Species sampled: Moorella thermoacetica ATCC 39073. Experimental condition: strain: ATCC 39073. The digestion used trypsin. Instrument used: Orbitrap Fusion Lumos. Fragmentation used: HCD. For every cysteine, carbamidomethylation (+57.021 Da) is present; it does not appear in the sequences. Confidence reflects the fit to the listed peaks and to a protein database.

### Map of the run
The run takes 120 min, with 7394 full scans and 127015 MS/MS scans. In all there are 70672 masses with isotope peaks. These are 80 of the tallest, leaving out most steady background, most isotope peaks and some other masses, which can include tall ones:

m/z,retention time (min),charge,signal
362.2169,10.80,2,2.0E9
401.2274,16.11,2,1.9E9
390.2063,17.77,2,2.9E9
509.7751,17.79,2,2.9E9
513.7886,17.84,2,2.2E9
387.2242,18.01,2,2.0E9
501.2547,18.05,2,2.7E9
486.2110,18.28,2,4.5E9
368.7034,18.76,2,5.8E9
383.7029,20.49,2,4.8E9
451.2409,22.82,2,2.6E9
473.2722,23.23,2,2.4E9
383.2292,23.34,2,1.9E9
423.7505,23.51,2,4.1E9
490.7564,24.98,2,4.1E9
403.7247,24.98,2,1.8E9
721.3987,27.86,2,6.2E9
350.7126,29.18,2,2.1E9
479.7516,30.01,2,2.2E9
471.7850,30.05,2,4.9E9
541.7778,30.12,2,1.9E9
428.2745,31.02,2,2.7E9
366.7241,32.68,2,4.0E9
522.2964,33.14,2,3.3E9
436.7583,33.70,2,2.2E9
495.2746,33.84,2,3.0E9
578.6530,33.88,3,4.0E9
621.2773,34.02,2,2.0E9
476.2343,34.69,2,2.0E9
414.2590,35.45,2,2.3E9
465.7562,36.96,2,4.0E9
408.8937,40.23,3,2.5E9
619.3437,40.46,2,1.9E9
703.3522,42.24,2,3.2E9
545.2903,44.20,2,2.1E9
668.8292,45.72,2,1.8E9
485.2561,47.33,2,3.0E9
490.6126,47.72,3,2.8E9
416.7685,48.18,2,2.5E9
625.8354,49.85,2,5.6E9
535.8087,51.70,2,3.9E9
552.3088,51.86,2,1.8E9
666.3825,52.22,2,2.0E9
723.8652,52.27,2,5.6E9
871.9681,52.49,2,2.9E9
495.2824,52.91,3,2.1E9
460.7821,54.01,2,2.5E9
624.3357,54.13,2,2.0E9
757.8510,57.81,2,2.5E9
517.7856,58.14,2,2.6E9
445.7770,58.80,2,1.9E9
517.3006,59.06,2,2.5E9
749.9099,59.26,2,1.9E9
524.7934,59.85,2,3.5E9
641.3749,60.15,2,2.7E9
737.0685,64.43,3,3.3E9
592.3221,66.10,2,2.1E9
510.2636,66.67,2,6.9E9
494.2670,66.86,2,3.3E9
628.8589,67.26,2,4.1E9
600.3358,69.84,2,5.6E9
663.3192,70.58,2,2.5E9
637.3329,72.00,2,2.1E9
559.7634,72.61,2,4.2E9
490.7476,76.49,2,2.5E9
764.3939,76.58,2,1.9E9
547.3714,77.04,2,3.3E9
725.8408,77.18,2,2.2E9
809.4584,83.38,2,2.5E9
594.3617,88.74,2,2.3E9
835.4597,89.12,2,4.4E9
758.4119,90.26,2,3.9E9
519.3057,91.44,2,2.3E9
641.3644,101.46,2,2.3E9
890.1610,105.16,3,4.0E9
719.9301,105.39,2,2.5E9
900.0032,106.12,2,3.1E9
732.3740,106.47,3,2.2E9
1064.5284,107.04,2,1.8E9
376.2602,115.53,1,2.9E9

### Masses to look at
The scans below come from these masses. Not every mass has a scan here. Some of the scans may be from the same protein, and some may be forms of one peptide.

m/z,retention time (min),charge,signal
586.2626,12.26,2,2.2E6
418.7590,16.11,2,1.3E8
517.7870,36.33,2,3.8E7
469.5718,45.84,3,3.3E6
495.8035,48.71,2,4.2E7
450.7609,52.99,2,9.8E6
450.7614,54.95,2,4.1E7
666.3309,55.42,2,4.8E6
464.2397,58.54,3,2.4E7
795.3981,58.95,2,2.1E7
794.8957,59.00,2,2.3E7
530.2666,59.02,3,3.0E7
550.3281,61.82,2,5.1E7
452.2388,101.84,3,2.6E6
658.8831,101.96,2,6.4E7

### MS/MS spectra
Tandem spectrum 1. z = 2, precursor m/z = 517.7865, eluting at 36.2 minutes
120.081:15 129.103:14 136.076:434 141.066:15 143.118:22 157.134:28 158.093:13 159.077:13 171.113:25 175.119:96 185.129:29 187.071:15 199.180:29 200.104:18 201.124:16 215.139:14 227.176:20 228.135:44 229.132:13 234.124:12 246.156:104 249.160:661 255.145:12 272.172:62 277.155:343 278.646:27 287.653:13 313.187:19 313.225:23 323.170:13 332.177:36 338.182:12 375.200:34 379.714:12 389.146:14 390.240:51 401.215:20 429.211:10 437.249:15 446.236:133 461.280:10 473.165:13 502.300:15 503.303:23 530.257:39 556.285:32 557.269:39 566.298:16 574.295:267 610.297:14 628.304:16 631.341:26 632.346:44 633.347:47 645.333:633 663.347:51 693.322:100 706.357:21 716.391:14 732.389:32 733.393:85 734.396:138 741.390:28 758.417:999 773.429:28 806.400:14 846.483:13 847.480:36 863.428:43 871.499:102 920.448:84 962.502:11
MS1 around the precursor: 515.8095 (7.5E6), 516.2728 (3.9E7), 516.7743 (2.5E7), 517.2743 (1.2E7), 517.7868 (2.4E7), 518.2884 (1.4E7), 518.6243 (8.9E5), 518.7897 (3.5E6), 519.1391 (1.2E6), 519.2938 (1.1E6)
Matches:
1) YLLAQAEAR (confident)
Protein: DNA gyrase subunit A (gyrA, Q2RMJ1)
Fragment ions:
ion	m/z
y1+ +R	175.119
y2+ +A	246.156
y3+ +E	375.200
y4+ +A	446.236
y5+ +Q	574.295
y5++	287.653
y6+ +A	645.333
y6++	323.170
y7+ +L	758.417
y7++	379.714
y8+ +L	871.499
b2+ +YL	277.155
b3+ +L	390.240
b4+ +A	461.280
y1-NH3+	158.093
y2-NH3+	229.132
y4-NH3+	429.211
y5-H2O+	556.285
y5-NH3+	557.269
y5-H2O++	278.646
y6-NH3+	628.304
y7-NH3+	741.390
a2+	249.160
LA-CO internal	157.134
LA internal	185.129
LL-CO internal	199.180
AQ internal	200.104
LL internal	227.176
LAQ internal	313.187
immonium Y	136.076
Probably mixed in: LGGLYEEPR (2+, m/z 517.27): b2+ 171.113, b3+ 228.135, y2+ 272.172, y3+ 401.215, y4+ 530.257, y5+ 693.322, y7+ 863.428, y8+ 920.448

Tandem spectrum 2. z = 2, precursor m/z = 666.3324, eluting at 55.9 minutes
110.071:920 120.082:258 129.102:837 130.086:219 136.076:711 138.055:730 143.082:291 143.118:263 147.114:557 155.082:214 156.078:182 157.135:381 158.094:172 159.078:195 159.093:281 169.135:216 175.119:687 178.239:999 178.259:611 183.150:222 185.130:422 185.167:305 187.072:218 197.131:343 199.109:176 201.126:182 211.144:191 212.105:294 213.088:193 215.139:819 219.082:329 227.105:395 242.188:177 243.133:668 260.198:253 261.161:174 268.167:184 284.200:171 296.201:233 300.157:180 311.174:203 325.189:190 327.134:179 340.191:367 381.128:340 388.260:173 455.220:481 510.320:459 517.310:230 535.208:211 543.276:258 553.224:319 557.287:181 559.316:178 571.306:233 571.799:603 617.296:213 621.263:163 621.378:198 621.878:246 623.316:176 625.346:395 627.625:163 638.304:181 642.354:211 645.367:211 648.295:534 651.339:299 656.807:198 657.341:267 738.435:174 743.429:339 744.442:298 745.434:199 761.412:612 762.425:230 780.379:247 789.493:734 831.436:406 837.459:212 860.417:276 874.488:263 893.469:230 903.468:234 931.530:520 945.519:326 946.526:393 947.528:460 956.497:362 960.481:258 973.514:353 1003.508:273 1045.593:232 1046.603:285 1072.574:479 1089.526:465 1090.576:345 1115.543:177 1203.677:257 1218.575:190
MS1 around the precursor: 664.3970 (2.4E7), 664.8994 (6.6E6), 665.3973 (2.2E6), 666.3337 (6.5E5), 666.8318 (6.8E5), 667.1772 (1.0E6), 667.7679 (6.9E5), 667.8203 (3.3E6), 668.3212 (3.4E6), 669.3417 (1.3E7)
Matches:
1) LEEEWQELQK (probable)
2) LEEEWQEQLK (unlikely)
The order of two neighbouring residues is in doubt.
Protein: DNA gyrase subunit A (gyrA, Q2RMJ1)
Fragment ions, assuming the first:
ion	m/z
y1+ +K	147.114
y3+ +LQ	388.260
y4+ +E	517.310
y5+ +Q	645.367
y6+ +W	831.436
y7+ +E	960.481
y8+ +E	1089.526
y9+ +E	1218.575
b2+ +LE	243.133
y1-H2O+	129.102
y1-NH3+	130.086
a2+	215.139
immonium W	159.093

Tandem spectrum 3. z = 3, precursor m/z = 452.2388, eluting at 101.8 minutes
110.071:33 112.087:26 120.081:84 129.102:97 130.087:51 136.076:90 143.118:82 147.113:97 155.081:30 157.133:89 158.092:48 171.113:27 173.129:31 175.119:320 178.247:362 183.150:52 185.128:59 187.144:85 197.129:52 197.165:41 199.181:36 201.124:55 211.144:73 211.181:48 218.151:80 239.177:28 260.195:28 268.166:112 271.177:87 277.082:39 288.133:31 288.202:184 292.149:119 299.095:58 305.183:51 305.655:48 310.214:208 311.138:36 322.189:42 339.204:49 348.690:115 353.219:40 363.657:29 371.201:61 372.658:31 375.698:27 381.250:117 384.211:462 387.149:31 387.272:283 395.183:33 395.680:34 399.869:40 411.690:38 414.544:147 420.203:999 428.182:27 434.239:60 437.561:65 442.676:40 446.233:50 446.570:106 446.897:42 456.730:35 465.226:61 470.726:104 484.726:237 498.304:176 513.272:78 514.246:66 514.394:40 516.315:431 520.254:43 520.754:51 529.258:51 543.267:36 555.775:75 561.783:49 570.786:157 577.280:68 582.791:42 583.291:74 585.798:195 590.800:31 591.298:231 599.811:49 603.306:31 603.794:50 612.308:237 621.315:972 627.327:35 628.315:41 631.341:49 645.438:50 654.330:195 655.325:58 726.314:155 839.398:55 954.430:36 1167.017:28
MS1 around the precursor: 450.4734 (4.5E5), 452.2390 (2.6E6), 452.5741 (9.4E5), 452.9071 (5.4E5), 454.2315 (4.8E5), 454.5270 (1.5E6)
Matches:
1) IAIQFLDEVIR and a calcium ion in place of two protons (+37.947 Da), position not fixed by the fragments (probable)
Protein: DNA gyrase subunit A (gyrA, Q2RMJ1)
Fragment ions:
ion	m/z
y1+ +R	175.119
y2+ +I	288.202
y3+ +V	387.272
y4+ +E	516.315
y7++ +FLD[+37.9469]	465.226
y8++ +Q	529.258
y9++ +I	585.798
y10++ +A	621.315
y10+++	414.544
b2+ +IA	185.128
b7+	839.398
y1-NH3+	158.092
y2-NH3+	271.177
y4-H2O+	498.304
y8-H2O++	520.254
y9-NH3++	577.280
y10-H2O++	612.308
a2+	157.133
parent-H2O+++	446.233
immonium R-NH3	112.087
immonium F	120.081
y8-H2O++ 13C	520.754

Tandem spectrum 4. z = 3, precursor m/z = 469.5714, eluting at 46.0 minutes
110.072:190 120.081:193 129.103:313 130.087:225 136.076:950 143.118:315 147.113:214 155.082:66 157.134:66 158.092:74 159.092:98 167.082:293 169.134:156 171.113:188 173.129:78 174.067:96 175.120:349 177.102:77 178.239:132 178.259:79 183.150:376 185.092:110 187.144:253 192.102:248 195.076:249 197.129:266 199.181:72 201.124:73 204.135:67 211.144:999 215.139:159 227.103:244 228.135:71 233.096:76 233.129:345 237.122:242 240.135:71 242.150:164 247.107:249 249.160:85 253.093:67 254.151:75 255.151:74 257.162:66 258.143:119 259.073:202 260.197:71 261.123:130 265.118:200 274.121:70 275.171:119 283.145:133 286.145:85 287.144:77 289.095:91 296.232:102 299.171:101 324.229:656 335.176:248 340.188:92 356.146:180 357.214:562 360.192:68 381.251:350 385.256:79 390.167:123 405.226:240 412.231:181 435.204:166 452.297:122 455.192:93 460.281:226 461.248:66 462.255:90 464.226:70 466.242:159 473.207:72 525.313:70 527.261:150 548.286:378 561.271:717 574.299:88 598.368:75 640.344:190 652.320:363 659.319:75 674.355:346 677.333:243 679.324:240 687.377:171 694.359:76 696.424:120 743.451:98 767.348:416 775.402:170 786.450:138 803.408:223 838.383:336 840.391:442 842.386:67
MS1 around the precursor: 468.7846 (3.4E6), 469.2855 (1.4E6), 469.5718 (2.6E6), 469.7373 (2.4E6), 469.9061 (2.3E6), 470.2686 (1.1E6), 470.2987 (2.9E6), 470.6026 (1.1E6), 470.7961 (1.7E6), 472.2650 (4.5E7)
Matches:
1) EM[+15.9949]LTLYLDHQK (confident)
Protein: DNA gyrase subunit A (gyrA, Q2RMJ1)
Fragment ions:
ion	m/z
y1+ +K	147.113
y2+ +Q	275.171
y3+ +H	412.231
y4+ +D	527.261
y5+ +L	640.344
y6+ +Y	803.408
b3+ +EM[+15.9949]L	390.167
y1-H2O+	129.103
y1-NH3+	130.087
y2-H2O+	257.162
y2-NH3+	258.143
b2-H2O+	259.073
b4-H2O+	473.207
immonium H	110.072
immonium Y	136.076
Probably mixed in: YTLPEMGK (2+, m/z 469.74): y2+ 204.135, b2+ 265.118, y3+ 335.176, y5+ 561.271, y6+ 674.355, y7+ 775.402

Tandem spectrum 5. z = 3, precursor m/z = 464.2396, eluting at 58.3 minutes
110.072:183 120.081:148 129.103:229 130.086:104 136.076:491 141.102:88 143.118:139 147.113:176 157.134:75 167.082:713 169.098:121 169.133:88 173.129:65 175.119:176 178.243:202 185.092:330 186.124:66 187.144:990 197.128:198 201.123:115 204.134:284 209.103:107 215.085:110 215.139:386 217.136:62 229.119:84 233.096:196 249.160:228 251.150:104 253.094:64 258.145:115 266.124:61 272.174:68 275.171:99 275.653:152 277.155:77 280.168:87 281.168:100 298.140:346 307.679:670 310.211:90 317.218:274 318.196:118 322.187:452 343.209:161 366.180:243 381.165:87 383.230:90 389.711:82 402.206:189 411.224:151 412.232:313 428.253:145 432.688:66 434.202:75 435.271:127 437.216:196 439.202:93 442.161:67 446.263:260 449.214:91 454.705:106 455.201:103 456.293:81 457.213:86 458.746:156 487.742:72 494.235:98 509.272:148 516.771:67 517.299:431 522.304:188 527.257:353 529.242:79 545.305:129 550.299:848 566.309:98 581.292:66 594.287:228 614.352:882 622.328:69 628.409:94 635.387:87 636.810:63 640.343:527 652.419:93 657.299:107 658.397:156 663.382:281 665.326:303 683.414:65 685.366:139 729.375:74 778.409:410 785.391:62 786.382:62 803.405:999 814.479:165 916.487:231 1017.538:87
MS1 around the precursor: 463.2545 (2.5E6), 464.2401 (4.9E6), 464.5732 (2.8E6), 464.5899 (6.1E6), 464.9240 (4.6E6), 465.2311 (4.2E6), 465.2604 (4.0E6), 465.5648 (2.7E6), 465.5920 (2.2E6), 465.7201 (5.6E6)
Against scan 4, the neutral mass is about 16.00 Da lighter. Shared peaks include that scan's y1+, y2+, y3+, y4+, y5+ and y6+.
Matches:
1) EMLTLYLDHQK (confident)
Protein: DNA gyrase subunit A (gyrA, Q2RMJ1)
Fragment ions:
ion	m/z
y1+ +K	147.113
y2+ +Q	275.171
y3+ +H	412.232
y4+ +D	527.257
y5+ +L	640.343
y6+ +Y	803.405
y6++	402.206
y7+ +L	916.487
y7++	458.746
y8+ +T	1017.538
y8++	509.272
y1-H2O+	129.103
y1-NH3+	130.086
y2-NH3+	258.145
y5-H2O+	622.328
y6-H2O+	785.391
y6-NH3+	786.382
b4-H2O+	457.213
a2+	233.096
LDH internal	366.180
LDHQ internal	494.235
YLDH internal	529.242
immonium H	110.072
immonium Y	136.076
Probably mixed in: IAHLDIDPAEIGK (3+, m/z 464.59): y2+ 204.134, y3+ 317.218, b3+ 322.187, b4+ 435.271, y4+ 446.263, y5+ 517.299, b5+ 550.299, y6+ 614.352, b6+ 663.382, y7+ 729.375, b7+ 778.409

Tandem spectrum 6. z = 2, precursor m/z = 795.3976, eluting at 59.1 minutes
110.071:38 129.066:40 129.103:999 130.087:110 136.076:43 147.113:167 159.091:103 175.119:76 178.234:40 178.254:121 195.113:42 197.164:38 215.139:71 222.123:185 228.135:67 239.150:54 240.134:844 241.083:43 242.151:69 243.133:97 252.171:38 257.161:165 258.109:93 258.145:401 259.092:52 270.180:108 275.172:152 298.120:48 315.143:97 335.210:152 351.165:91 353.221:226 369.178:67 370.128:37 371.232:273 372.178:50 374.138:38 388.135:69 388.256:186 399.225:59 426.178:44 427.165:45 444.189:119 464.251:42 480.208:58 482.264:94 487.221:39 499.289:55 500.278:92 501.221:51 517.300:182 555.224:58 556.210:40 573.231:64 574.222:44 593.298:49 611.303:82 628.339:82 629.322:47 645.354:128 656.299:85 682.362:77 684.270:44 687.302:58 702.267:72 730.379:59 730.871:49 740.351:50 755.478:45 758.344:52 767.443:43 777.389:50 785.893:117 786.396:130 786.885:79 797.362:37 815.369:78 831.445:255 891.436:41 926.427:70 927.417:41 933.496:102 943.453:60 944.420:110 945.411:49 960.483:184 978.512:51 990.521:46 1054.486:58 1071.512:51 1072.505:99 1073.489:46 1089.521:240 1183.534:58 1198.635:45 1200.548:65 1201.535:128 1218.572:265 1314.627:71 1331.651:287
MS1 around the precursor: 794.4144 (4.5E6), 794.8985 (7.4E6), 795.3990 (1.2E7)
Matches:
1) EKLEEEWQELQK selected as M+1 (confident)
Protein: DNA gyrase subunit A (gyrA, Q2RMJ1)
Fragment ions:
ion	m/z
y1+ +K	147.113
y2+ +Q	275.172
y3+ +L	388.256
y4+ +E	517.300
y5+ +Q	645.354
y6+ +W	831.445
y7+ +E	960.483
y8+ +E	1089.521
y9+ +E	1218.572
y10+ +L	1331.651
y11++ +K	730.379
b2+ +EK	258.145
b3+ +L	371.232
b4+ +E	500.278
b5+ +E	629.322
b6+ +E	758.344
b7+ +W	944.420
b8+ +Q	1072.505
b9+ +E	1201.535
b10+ +L	1314.627
y1-H2O+	129.103
y1-NH3+	130.087
y2-H2O+	257.161
y4-H2O+	499.289
y5-NH3+	628.339
y7-NH3+	943.453
y8-H2O+	1071.512
y9-H2O+	1200.548
b2-H2O+	240.134
b3-H2O+	353.221
b4-H2O+	482.264
b5-H2O+	611.303
b6-H2O+	740.351
b7-H2O+	926.427
b7-NH3+	927.417
b8-H2O+	1054.486
b9-H2O+	1183.534
parent-H2O++	785.893
parent-NH3++	786.396
LE-CO internal	215.139
EE-H2O internal	241.083
LQ internal	242.151
LE internal	243.133
QE internal	258.109
EE internal	259.092
WQ internal	315.143
EEE-H2O internal	370.128
LEE internal	372.178
EEE internal	388.135
EWQ-H2O internal	426.178
EWQ internal	444.189
LEEE internal	501.221
EEWQ internal	573.231
immonium W	159.091

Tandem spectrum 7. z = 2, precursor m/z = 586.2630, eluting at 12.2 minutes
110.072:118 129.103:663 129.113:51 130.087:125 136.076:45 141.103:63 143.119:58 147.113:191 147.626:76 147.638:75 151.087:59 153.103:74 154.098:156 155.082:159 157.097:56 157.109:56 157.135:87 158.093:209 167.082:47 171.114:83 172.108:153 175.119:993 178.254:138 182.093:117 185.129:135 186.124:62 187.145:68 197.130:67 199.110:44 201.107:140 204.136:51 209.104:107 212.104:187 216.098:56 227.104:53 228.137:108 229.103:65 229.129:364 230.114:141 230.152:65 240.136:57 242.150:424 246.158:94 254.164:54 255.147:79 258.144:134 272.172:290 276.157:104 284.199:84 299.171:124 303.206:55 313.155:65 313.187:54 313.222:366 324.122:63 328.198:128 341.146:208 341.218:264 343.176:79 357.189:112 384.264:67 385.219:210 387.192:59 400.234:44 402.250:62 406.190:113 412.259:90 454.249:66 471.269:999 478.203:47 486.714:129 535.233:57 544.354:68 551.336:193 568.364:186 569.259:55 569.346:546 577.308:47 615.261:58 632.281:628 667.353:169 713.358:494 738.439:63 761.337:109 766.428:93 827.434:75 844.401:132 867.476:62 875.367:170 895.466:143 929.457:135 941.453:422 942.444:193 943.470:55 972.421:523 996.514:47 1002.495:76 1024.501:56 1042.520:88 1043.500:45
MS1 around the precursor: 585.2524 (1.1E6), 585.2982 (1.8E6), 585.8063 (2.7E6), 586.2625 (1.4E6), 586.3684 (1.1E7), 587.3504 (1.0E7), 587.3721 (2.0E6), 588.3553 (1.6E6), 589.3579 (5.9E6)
Matches:
1) QAPNEPEACR (confident)
Protein: DNA gyrase subunit A (gyrA, Q2RMJ1)
Fragment ions:
ion	m/z
y1+ +R	175.119
y3+ +AC	406.190
y4+ +E	535.233
y5+ +P	632.281
y7+ +NE	875.367
y8+ +P	972.421
y8++	486.714
y1-H2O+	157.109
y1-NH3+	158.093
y5-NH3+	615.261
y8-NH3++	478.203
b2-H2O+	182.093
a2+	172.108
PNE internal	341.146
immonium R	129.113

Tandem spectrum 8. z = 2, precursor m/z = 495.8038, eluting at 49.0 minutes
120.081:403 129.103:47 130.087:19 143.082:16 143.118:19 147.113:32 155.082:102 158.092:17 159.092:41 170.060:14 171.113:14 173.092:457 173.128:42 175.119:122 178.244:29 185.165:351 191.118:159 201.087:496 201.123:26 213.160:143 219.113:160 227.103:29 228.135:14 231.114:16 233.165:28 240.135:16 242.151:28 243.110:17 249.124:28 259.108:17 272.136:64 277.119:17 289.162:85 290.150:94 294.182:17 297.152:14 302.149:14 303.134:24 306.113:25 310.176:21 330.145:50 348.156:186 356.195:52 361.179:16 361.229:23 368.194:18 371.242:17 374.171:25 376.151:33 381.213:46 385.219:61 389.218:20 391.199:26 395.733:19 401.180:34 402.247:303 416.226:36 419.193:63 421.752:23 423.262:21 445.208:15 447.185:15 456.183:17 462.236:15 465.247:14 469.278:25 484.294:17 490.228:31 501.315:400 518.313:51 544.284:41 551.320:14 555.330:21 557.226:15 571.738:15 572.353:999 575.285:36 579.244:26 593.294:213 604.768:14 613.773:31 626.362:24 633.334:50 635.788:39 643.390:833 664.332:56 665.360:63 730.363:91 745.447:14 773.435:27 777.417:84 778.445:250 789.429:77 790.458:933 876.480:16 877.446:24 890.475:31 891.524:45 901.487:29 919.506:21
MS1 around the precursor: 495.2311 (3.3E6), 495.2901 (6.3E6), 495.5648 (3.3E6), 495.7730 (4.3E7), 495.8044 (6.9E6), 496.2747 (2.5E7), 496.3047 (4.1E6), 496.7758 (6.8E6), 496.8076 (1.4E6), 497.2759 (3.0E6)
Matches:
1) VILNQLYK (probable)
Protein: DNA gyrase subunit A (gyrA, Q2RMJ1)
Fragment ions:
ion	m/z
y1+ +K	147.113
y2+ +Y	310.176
y3+ +L	423.262
y4+ +Q	551.320
y5+ +N	665.360
y6+ +L	778.445
y7+ +I	891.524
b2+ +VI	213.160
y1-H2O+	129.103
y1-NH3+	130.087
y6-NH3++	381.213
a2+	185.165
Probably mixed in: AEFAAVLNR (2+, m/z 495.77): y1+ 175.119, b2+ 201.087, y2+ 289.162, b3+ 348.156, y3+ 402.247, b4+ 419.193, b5+ 490.228, y4+ 501.315, y5+ 572.353, y6+ 643.390, y7+ 790.458

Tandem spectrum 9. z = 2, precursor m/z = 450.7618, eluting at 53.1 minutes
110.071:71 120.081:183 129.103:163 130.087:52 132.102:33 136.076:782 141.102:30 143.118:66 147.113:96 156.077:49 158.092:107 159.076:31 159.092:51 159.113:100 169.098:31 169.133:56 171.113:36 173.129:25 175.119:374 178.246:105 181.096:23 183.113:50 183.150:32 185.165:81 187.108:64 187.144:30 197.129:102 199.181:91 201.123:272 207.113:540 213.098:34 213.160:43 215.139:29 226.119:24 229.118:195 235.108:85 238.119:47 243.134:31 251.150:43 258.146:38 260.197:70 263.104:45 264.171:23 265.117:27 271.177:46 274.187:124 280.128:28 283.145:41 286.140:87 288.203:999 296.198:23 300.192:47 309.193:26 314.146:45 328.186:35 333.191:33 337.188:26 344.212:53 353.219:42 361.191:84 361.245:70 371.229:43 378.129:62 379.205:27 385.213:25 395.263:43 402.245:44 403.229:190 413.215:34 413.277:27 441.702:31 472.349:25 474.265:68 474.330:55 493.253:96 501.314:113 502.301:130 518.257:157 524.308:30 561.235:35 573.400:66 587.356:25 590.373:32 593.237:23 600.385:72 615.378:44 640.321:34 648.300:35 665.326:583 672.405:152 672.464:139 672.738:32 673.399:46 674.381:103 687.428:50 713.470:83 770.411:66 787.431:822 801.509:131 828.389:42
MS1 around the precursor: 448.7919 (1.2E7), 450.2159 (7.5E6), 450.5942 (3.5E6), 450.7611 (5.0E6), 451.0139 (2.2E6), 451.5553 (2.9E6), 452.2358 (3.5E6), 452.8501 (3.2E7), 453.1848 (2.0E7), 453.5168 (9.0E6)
Matches:
1) IDGIVDLR (confident)
Protein: DNA gyrase subunit A (gyrA, Q2RMJ1)
Fragment ions:
ion	m/z
y1+ +R	175.119
y2+ +L	288.203
y3+ +D	403.229
y4+ +V	502.301
y5+ +I	615.378
y6+ +G	672.405
y7+ +D	787.431
b2+ +ID	229.118
b3+ +G	286.140
y1-NH3+	158.092
y2-NH3+	271.177
y7-NH3+	770.411
a2+	201.123
a3+	258.146
Probably mixed in: VEVVLTIK (2+, m/z 450.79): y1+ 147.113, y2+ 260.197, b3+ 328.186, y3+ 361.245, y4+ 474.330, y5+ 573.400, y6+ 672.464, y7+ 801.509

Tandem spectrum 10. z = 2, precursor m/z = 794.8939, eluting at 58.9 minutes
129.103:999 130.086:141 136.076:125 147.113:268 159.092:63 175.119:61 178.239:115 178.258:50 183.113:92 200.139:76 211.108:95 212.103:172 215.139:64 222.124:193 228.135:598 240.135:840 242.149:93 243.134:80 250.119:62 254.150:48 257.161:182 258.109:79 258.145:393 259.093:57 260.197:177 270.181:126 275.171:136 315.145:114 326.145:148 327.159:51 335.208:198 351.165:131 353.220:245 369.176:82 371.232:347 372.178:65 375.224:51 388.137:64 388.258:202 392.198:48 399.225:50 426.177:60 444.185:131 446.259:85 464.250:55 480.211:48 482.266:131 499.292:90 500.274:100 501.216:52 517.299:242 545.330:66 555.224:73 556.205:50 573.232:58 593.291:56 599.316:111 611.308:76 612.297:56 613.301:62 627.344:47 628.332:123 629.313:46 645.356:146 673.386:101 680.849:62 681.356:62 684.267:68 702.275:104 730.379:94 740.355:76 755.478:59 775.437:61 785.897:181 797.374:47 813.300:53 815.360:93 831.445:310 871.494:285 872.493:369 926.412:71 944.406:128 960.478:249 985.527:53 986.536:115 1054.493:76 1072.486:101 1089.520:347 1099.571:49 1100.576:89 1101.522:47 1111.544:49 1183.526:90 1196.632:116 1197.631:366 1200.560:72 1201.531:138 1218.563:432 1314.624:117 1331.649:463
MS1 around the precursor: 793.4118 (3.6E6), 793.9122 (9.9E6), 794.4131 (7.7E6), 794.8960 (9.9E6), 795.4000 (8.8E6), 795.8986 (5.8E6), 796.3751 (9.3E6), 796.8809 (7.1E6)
Compared with scan 2, this peptide measures about 257.12 Da heavier. The peaks in common include that scan's y1+, y3+, y4+, y5+, y6+, y7+, y8+ and y9+.
Matches:
1) EKLEEEWQELQK (confident)
Protein: DNA gyrase subunit A (gyrA, Q2RMJ1)
Fragment ions:
ion	m/z
y1+ +K	147.113
y2+ +Q	275.171
y3+ +L	388.258
y4+ +E	517.299
y5+ +Q	645.356
y6+ +W	831.445
y7+ +E	960.478
y8+ +E	1089.520
y9+ +E	1218.563
y10+ +L	1331.649
y11++ +K	730.379
b2+ +EK	258.145
b3+ +L	371.232
b4+ +E	500.274
b5+ +E	629.313
b8+ +EWQ	1072.486
b9+ +E	1201.531
b10+ +L	1314.624
y1-H2O+	129.103
y1-NH3+	130.086
y2-H2O+	257.161
y4-H2O+	499.292
y5-H2O+	627.344
y5-NH3+	628.332
y9-H2O+	1200.560
b2-H2O+	240.135
b3-H2O+	353.220
b4-H2O+	482.266
b5-H2O+	611.308
b6-H2O+	740.355
b8-H2O+	1054.493
b9-H2O+	1183.526
parent-H2O++	785.897
LE-CO internal	215.139
LQ internal	242.149
LE internal	243.134
QE internal	258.109
EE internal	259.093
WQ internal	315.145
LEE internal	372.178
EEE internal	388.137
EWQ-H2O internal	426.177
EWQ internal	444.185
LEEE internal	501.216
EEWQ internal	573.232
immonium W	159.092

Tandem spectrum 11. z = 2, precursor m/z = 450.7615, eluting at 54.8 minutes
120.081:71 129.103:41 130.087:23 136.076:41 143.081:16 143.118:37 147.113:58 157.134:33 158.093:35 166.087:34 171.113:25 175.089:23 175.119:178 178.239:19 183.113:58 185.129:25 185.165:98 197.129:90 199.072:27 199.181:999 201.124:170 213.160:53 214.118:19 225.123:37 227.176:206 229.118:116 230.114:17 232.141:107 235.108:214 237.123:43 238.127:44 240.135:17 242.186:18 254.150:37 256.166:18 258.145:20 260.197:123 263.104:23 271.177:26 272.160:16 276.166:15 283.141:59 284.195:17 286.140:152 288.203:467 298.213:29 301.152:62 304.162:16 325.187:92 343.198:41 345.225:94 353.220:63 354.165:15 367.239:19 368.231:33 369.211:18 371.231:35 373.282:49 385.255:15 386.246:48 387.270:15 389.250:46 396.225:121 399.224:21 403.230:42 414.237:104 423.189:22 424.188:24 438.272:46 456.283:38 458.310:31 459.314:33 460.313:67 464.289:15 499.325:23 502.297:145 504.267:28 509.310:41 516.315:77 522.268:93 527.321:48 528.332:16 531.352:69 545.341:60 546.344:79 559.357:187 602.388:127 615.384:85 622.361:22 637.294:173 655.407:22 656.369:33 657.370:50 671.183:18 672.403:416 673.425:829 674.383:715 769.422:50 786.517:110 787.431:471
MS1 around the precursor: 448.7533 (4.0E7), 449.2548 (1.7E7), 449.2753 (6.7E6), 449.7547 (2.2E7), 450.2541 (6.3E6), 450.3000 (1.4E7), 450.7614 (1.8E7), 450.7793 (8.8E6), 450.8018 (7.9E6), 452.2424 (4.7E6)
Same precursor as scan 9, but 2 min later. Recurring here: that scan's b3+, y1+, y2+, y3+, y4+, y5+, y6+ and y7+.
Matches:
1) IDGIVDLR (confident)
Protein: DNA gyrase subunit A (gyrA, Q2RMJ1)
Fragment ions:
ion	m/z
y1+ +R	175.119
y2+ +L	288.203
y3+ +D	403.230
y4+ +V	502.297
y5+ +I	615.384
y6+ +G	672.403
y7+ +D	787.431
b2+ +ID	229.118
b3+ +G	286.140
b4+ +I	399.224
y1-NH3+	158.093
y2-NH3+	271.177
y7-H2O+	769.422
a2+	201.124
a3+	258.145
a4+	371.231
Probably mixed in: IIAAASLLK (2+, m/z 450.30): y1+ 147.113, b2+ 227.176, y2+ 260.197, b3+ 298.213, y3+ 373.282, y4+ 460.313, b6+ 527.321, y5+ 531.352, y6+ 602.388, y7+ 673.425

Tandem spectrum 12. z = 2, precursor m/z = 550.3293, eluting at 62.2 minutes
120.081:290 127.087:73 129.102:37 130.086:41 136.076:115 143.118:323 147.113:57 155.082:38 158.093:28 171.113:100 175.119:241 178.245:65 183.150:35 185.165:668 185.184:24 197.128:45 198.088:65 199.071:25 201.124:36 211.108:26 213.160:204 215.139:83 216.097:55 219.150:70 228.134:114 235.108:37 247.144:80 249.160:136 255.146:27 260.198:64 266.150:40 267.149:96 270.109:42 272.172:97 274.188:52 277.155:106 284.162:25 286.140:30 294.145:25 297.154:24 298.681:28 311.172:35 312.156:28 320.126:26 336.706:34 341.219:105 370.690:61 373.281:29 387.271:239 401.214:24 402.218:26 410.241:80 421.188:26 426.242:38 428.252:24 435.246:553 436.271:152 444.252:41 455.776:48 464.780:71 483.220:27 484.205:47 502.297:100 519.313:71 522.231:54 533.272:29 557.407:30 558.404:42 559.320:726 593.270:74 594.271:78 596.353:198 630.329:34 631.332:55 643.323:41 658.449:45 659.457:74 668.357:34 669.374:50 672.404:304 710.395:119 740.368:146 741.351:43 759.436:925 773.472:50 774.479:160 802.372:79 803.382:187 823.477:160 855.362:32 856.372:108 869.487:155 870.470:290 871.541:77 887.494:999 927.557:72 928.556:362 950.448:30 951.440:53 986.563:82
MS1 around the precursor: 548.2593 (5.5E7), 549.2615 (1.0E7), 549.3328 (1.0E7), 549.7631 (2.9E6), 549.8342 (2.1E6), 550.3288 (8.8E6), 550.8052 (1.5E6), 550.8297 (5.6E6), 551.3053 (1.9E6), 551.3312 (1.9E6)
Matches:
1) LVQSIGDLVR (confident)
Protein: DNA gyrase subunit A (gyrA, Q2RMJ1)
Fragment ions:
ion	m/z
y1+ +R	175.119
y2+ +V	274.188
y3+ +L	387.271
y4+ +D	502.297
y5+ +G	559.320
y6+ +I	672.404
y6++	336.706
y7+ +S	759.436
y8+ +Q	887.494
y8++	444.252
y9+ +V	986.563
b2+ +LV	213.160
b3+ +Q	341.219
b4+ +S	428.252
y1-NH3+	158.093
y8-H2O+	869.487
y8-NH3+	870.470
y8-H2O++	435.246
b4-H2O+	410.241
a2+	185.165
QS-H2O internal	198.088
SI internal	201.124
QS internal	216.097
IGD internal	286.140
Probably mixed in: AVGPDTALLLK (2+, m/z 549.33): y1+ 147.113, b2+ 171.113, b3+ 228.134, y2+ 260.198, y3+ 373.281, y6+ 658.449, y7+ 773.472, y9+ 927.557

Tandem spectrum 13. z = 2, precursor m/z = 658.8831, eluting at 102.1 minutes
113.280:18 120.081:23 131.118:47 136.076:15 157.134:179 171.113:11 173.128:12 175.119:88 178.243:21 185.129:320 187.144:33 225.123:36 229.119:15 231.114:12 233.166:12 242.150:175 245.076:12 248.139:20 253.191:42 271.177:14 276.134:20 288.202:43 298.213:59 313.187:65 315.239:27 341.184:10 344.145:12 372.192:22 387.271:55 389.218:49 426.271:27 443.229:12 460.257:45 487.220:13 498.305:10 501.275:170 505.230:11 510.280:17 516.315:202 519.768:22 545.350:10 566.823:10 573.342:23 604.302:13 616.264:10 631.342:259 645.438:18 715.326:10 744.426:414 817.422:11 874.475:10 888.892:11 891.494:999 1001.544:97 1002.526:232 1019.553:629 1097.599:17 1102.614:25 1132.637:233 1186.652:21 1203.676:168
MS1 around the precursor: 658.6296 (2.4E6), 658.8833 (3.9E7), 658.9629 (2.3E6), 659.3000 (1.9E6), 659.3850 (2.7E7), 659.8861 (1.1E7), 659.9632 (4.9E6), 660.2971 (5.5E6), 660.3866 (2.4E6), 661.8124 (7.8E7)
Compared with scan 3, this peptide measures about 37.94 Da lighter. Shared peaks include that scan's b2+, y1+, y2+, y3+ and y4+. Shifted by that mass, divided by the ion's charge: scan 3's y8++ to 510.280, y9++ to 566.823.
Matches:
1) IAIQFLDEVIR (confident)
Protein: DNA gyrase subunit A (gyrA, Q2RMJ1)
Fragment ions:
ion	m/z
y1+ +R	175.119
y2+ +I	288.202
y3+ +V	387.271
y4+ +E	516.315
y5+ +D	631.342
y6+ +L	744.426
y7+ +F	891.494
y8+ +Q	1019.553
y8++	510.280
y9+ +I	1132.637
y9++	566.823
y10+ +A	1203.676
b2+ +IA	185.129
b3+ +I	298.213
b4+ +Q	426.271
b5+ +F	573.342
y2-NH3+	271.177
y4-H2O+	498.305
y7-NH3+	874.475
y8-H2O+	1001.544
y8-NH3+	1002.526
y8-H2O++	501.275
y10-NH3+	1186.652
a2+	157.134
LD internal	229.119
IQ internal	242.150
DE internal	245.076
QF-CO internal	248.139
QF internal	276.134
AIQ internal	313.187
DEV internal	344.145
IQF internal	389.218
AIQF internal	460.257
FLDE internal	505.230
immonium F	120.081

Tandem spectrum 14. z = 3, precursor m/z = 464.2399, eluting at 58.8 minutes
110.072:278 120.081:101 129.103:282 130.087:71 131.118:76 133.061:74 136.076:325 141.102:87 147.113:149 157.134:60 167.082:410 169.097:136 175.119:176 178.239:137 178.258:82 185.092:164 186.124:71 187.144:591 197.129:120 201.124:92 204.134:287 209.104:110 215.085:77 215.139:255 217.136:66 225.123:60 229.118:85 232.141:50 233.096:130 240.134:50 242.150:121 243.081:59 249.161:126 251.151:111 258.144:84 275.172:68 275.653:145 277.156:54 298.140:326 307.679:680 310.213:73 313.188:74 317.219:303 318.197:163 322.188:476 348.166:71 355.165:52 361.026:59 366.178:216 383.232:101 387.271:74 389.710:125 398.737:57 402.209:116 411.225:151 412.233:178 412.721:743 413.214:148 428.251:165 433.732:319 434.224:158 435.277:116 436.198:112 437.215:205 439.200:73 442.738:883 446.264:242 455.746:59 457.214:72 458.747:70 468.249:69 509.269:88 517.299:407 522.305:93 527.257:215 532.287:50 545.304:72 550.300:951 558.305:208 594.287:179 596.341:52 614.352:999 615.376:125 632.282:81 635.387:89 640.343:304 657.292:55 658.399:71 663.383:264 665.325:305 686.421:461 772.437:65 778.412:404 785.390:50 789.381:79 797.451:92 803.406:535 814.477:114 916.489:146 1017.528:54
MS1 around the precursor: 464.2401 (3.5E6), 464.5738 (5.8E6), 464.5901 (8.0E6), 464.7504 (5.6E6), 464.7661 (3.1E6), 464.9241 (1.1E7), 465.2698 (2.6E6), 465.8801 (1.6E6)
Same precursor as scan 5. The peaks in common include scan 5's y4+, y5+, y6+, y6++, y7+, y7++, y8+ and y8++.
Matches:
1) EMLTLYLDHQK (confident)
Protein: DNA gyrase subunit A (gyrA, Q2RMJ1)
Fragment ions:
ion	m/z
y1+ +K	147.113
y2+ +Q	275.172
y3+ +H	412.233
y4+ +D	527.257
y5+ +L	640.343
y6+ +Y	803.406
y6++	402.209
y7+ +L	916.489
y7++	458.747
y8+ +T	1017.528
y8++	509.269
y1-H2O+	129.103
y1-NH3+	130.087
y2-NH3+	258.144
y6-H2O+	785.390
b2-H2O+	243.081
b4-H2O+	457.214
a2+	233.096
immonium H	110.072
immonium Y	136.076
Probably mixed in: IAHLDIDPAEIGK (3+, m/z 464.59): y2+ 204.134, y3+ 317.219, b3+ 322.188, y4+ 446.264, y5+ 517.299, b5+ 550.300, y6+ 614.352, b6+ 663.383, b7+ 778.412

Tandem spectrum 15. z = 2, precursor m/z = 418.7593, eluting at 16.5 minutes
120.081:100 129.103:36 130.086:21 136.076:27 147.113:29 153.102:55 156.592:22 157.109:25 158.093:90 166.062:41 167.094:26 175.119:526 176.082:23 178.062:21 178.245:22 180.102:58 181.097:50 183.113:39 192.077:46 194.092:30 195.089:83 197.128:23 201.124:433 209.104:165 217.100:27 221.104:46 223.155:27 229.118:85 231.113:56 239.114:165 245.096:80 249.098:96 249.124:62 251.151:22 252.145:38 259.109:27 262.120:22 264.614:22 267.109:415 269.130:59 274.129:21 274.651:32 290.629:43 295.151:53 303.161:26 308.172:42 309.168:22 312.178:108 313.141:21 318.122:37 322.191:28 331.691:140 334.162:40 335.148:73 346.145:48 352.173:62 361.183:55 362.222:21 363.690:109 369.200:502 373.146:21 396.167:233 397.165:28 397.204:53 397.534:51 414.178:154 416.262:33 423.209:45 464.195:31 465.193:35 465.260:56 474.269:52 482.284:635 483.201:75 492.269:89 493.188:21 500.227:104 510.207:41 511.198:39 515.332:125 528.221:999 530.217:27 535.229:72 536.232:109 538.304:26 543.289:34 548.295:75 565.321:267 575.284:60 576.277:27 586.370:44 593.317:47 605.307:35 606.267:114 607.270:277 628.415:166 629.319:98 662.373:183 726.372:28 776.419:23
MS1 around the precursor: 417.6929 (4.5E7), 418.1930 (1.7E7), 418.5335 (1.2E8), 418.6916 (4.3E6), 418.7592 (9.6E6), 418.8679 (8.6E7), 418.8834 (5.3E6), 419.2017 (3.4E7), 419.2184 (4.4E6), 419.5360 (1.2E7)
Matches:
1) AHIVAGLR (probable)
Protein: DNA gyrase subunit A (gyrA, Q2RMJ1)
Fragment ions:
ion	m/z
y1+ +R	175.119
y4+ +AGL	416.262
y5+ +V	515.332
y6+ +I	628.415
b2+ +AH	209.104
b3+ +I	322.191
y1-H2O+	157.109
y1-NH3+	158.093
Probably mixed in: HEFNPM[+15.9949]LGHR (3+, m/z 418.53): b2+ 267.109, y2+ 312.178, y3+ 369.200, b3+ 414.178, y4+ 482.284, b4+ 528.221, y5+ 629.319, y6+ 726.372

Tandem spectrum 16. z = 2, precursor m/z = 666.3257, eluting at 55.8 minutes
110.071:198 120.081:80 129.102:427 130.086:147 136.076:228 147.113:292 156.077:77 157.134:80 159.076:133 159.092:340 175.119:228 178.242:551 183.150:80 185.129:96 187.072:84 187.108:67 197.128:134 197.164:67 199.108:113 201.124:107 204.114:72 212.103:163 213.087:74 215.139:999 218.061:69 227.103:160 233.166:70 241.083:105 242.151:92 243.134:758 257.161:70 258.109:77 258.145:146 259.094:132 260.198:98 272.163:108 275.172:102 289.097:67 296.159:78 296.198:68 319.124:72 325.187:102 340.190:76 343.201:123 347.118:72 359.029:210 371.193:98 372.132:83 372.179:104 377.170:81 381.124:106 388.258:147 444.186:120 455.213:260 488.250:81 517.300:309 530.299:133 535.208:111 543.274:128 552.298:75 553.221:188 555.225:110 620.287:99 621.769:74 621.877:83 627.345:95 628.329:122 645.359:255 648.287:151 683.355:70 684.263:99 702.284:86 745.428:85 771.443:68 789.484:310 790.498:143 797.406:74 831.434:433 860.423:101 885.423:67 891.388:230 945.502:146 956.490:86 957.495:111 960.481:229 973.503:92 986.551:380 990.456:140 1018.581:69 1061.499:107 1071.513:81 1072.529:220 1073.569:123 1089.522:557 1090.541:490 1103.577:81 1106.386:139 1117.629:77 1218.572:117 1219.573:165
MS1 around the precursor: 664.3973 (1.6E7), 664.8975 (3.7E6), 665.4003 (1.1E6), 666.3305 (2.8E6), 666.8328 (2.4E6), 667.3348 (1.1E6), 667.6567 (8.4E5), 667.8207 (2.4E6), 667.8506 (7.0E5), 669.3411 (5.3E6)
Same precursor as scan 2 and at about the same time. The peaks in common include scan 2's y1+, y3+, y4+, y5+, y6+, y7+, y8+ and y9+.
Matches:
1) LEEEWQELQK (confident)
Protein: DNA gyrase subunit A (gyrA, Q2RMJ1)
Fragment ions:
ion	m/z
y1+ +K	147.113
y2+ +Q	275.172
y3+ +L	388.258
y4+ +E	517.300
y5+ +Q	645.359
y6+ +W	831.434
y7+ +E	960.481
y8+ +E	1089.522
y9+ +E	1218.572
b2+ +LE	243.134
b3+ +E	372.179
y1-H2O+	129.102
y1-NH3+	130.086
y2-H2O+	257.161
y2-NH3+	258.145
y5-H2O+	627.345
y5-NH3+	628.329
y8-H2O+	1071.513
a2+	215.139
QEL internal	371.193
EWQ internal	444.186
immonium W	159.092
y9+ 13C	1219.573

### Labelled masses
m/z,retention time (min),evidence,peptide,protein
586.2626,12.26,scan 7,QAPNEPEACR,gyrA
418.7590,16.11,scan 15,AHIVAGLR,gyrA
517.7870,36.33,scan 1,YLLAQAEAR,gyrA
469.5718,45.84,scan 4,EM[+15.9949]LTLYLDHQK,gyrA
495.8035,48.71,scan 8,VILNQLYK,gyrA
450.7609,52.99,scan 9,IDGIVDLR,gyrA
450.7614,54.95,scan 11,IDGIVDLR,gyrA
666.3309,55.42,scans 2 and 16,LEEEWQELQK,gyrA
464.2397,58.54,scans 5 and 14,EMLTLYLDHQK,gyrA
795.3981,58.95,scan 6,EKLEEEWQELQK selected as M+1,gyrA
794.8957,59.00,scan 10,EKLEEEWQELQK,gyrA
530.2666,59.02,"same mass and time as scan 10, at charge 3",EKLEEEWQELQK,gyrA
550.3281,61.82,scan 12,LVQSIGDLVR,gyrA
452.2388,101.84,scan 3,"IAIQFLDEVIR and a calcium ion in place of two protons (+37.947 Da), position not fixed by the fragments",gyrA
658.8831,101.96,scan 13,IAIQFLDEVIR,gyrA

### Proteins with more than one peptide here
- Scans 1, 2, 3, 4, 5, 6, 7, 8, 9, 10, 11, 12, 13, 14, 15 and 16: 10 peptides of DNA gyrase subunit A (gyrA, Q2RMJ1). These scans cover residues 281-290, 294-301, 323-330, 357-367, 376-403, 407-416 and 446-457 of its 814 residues.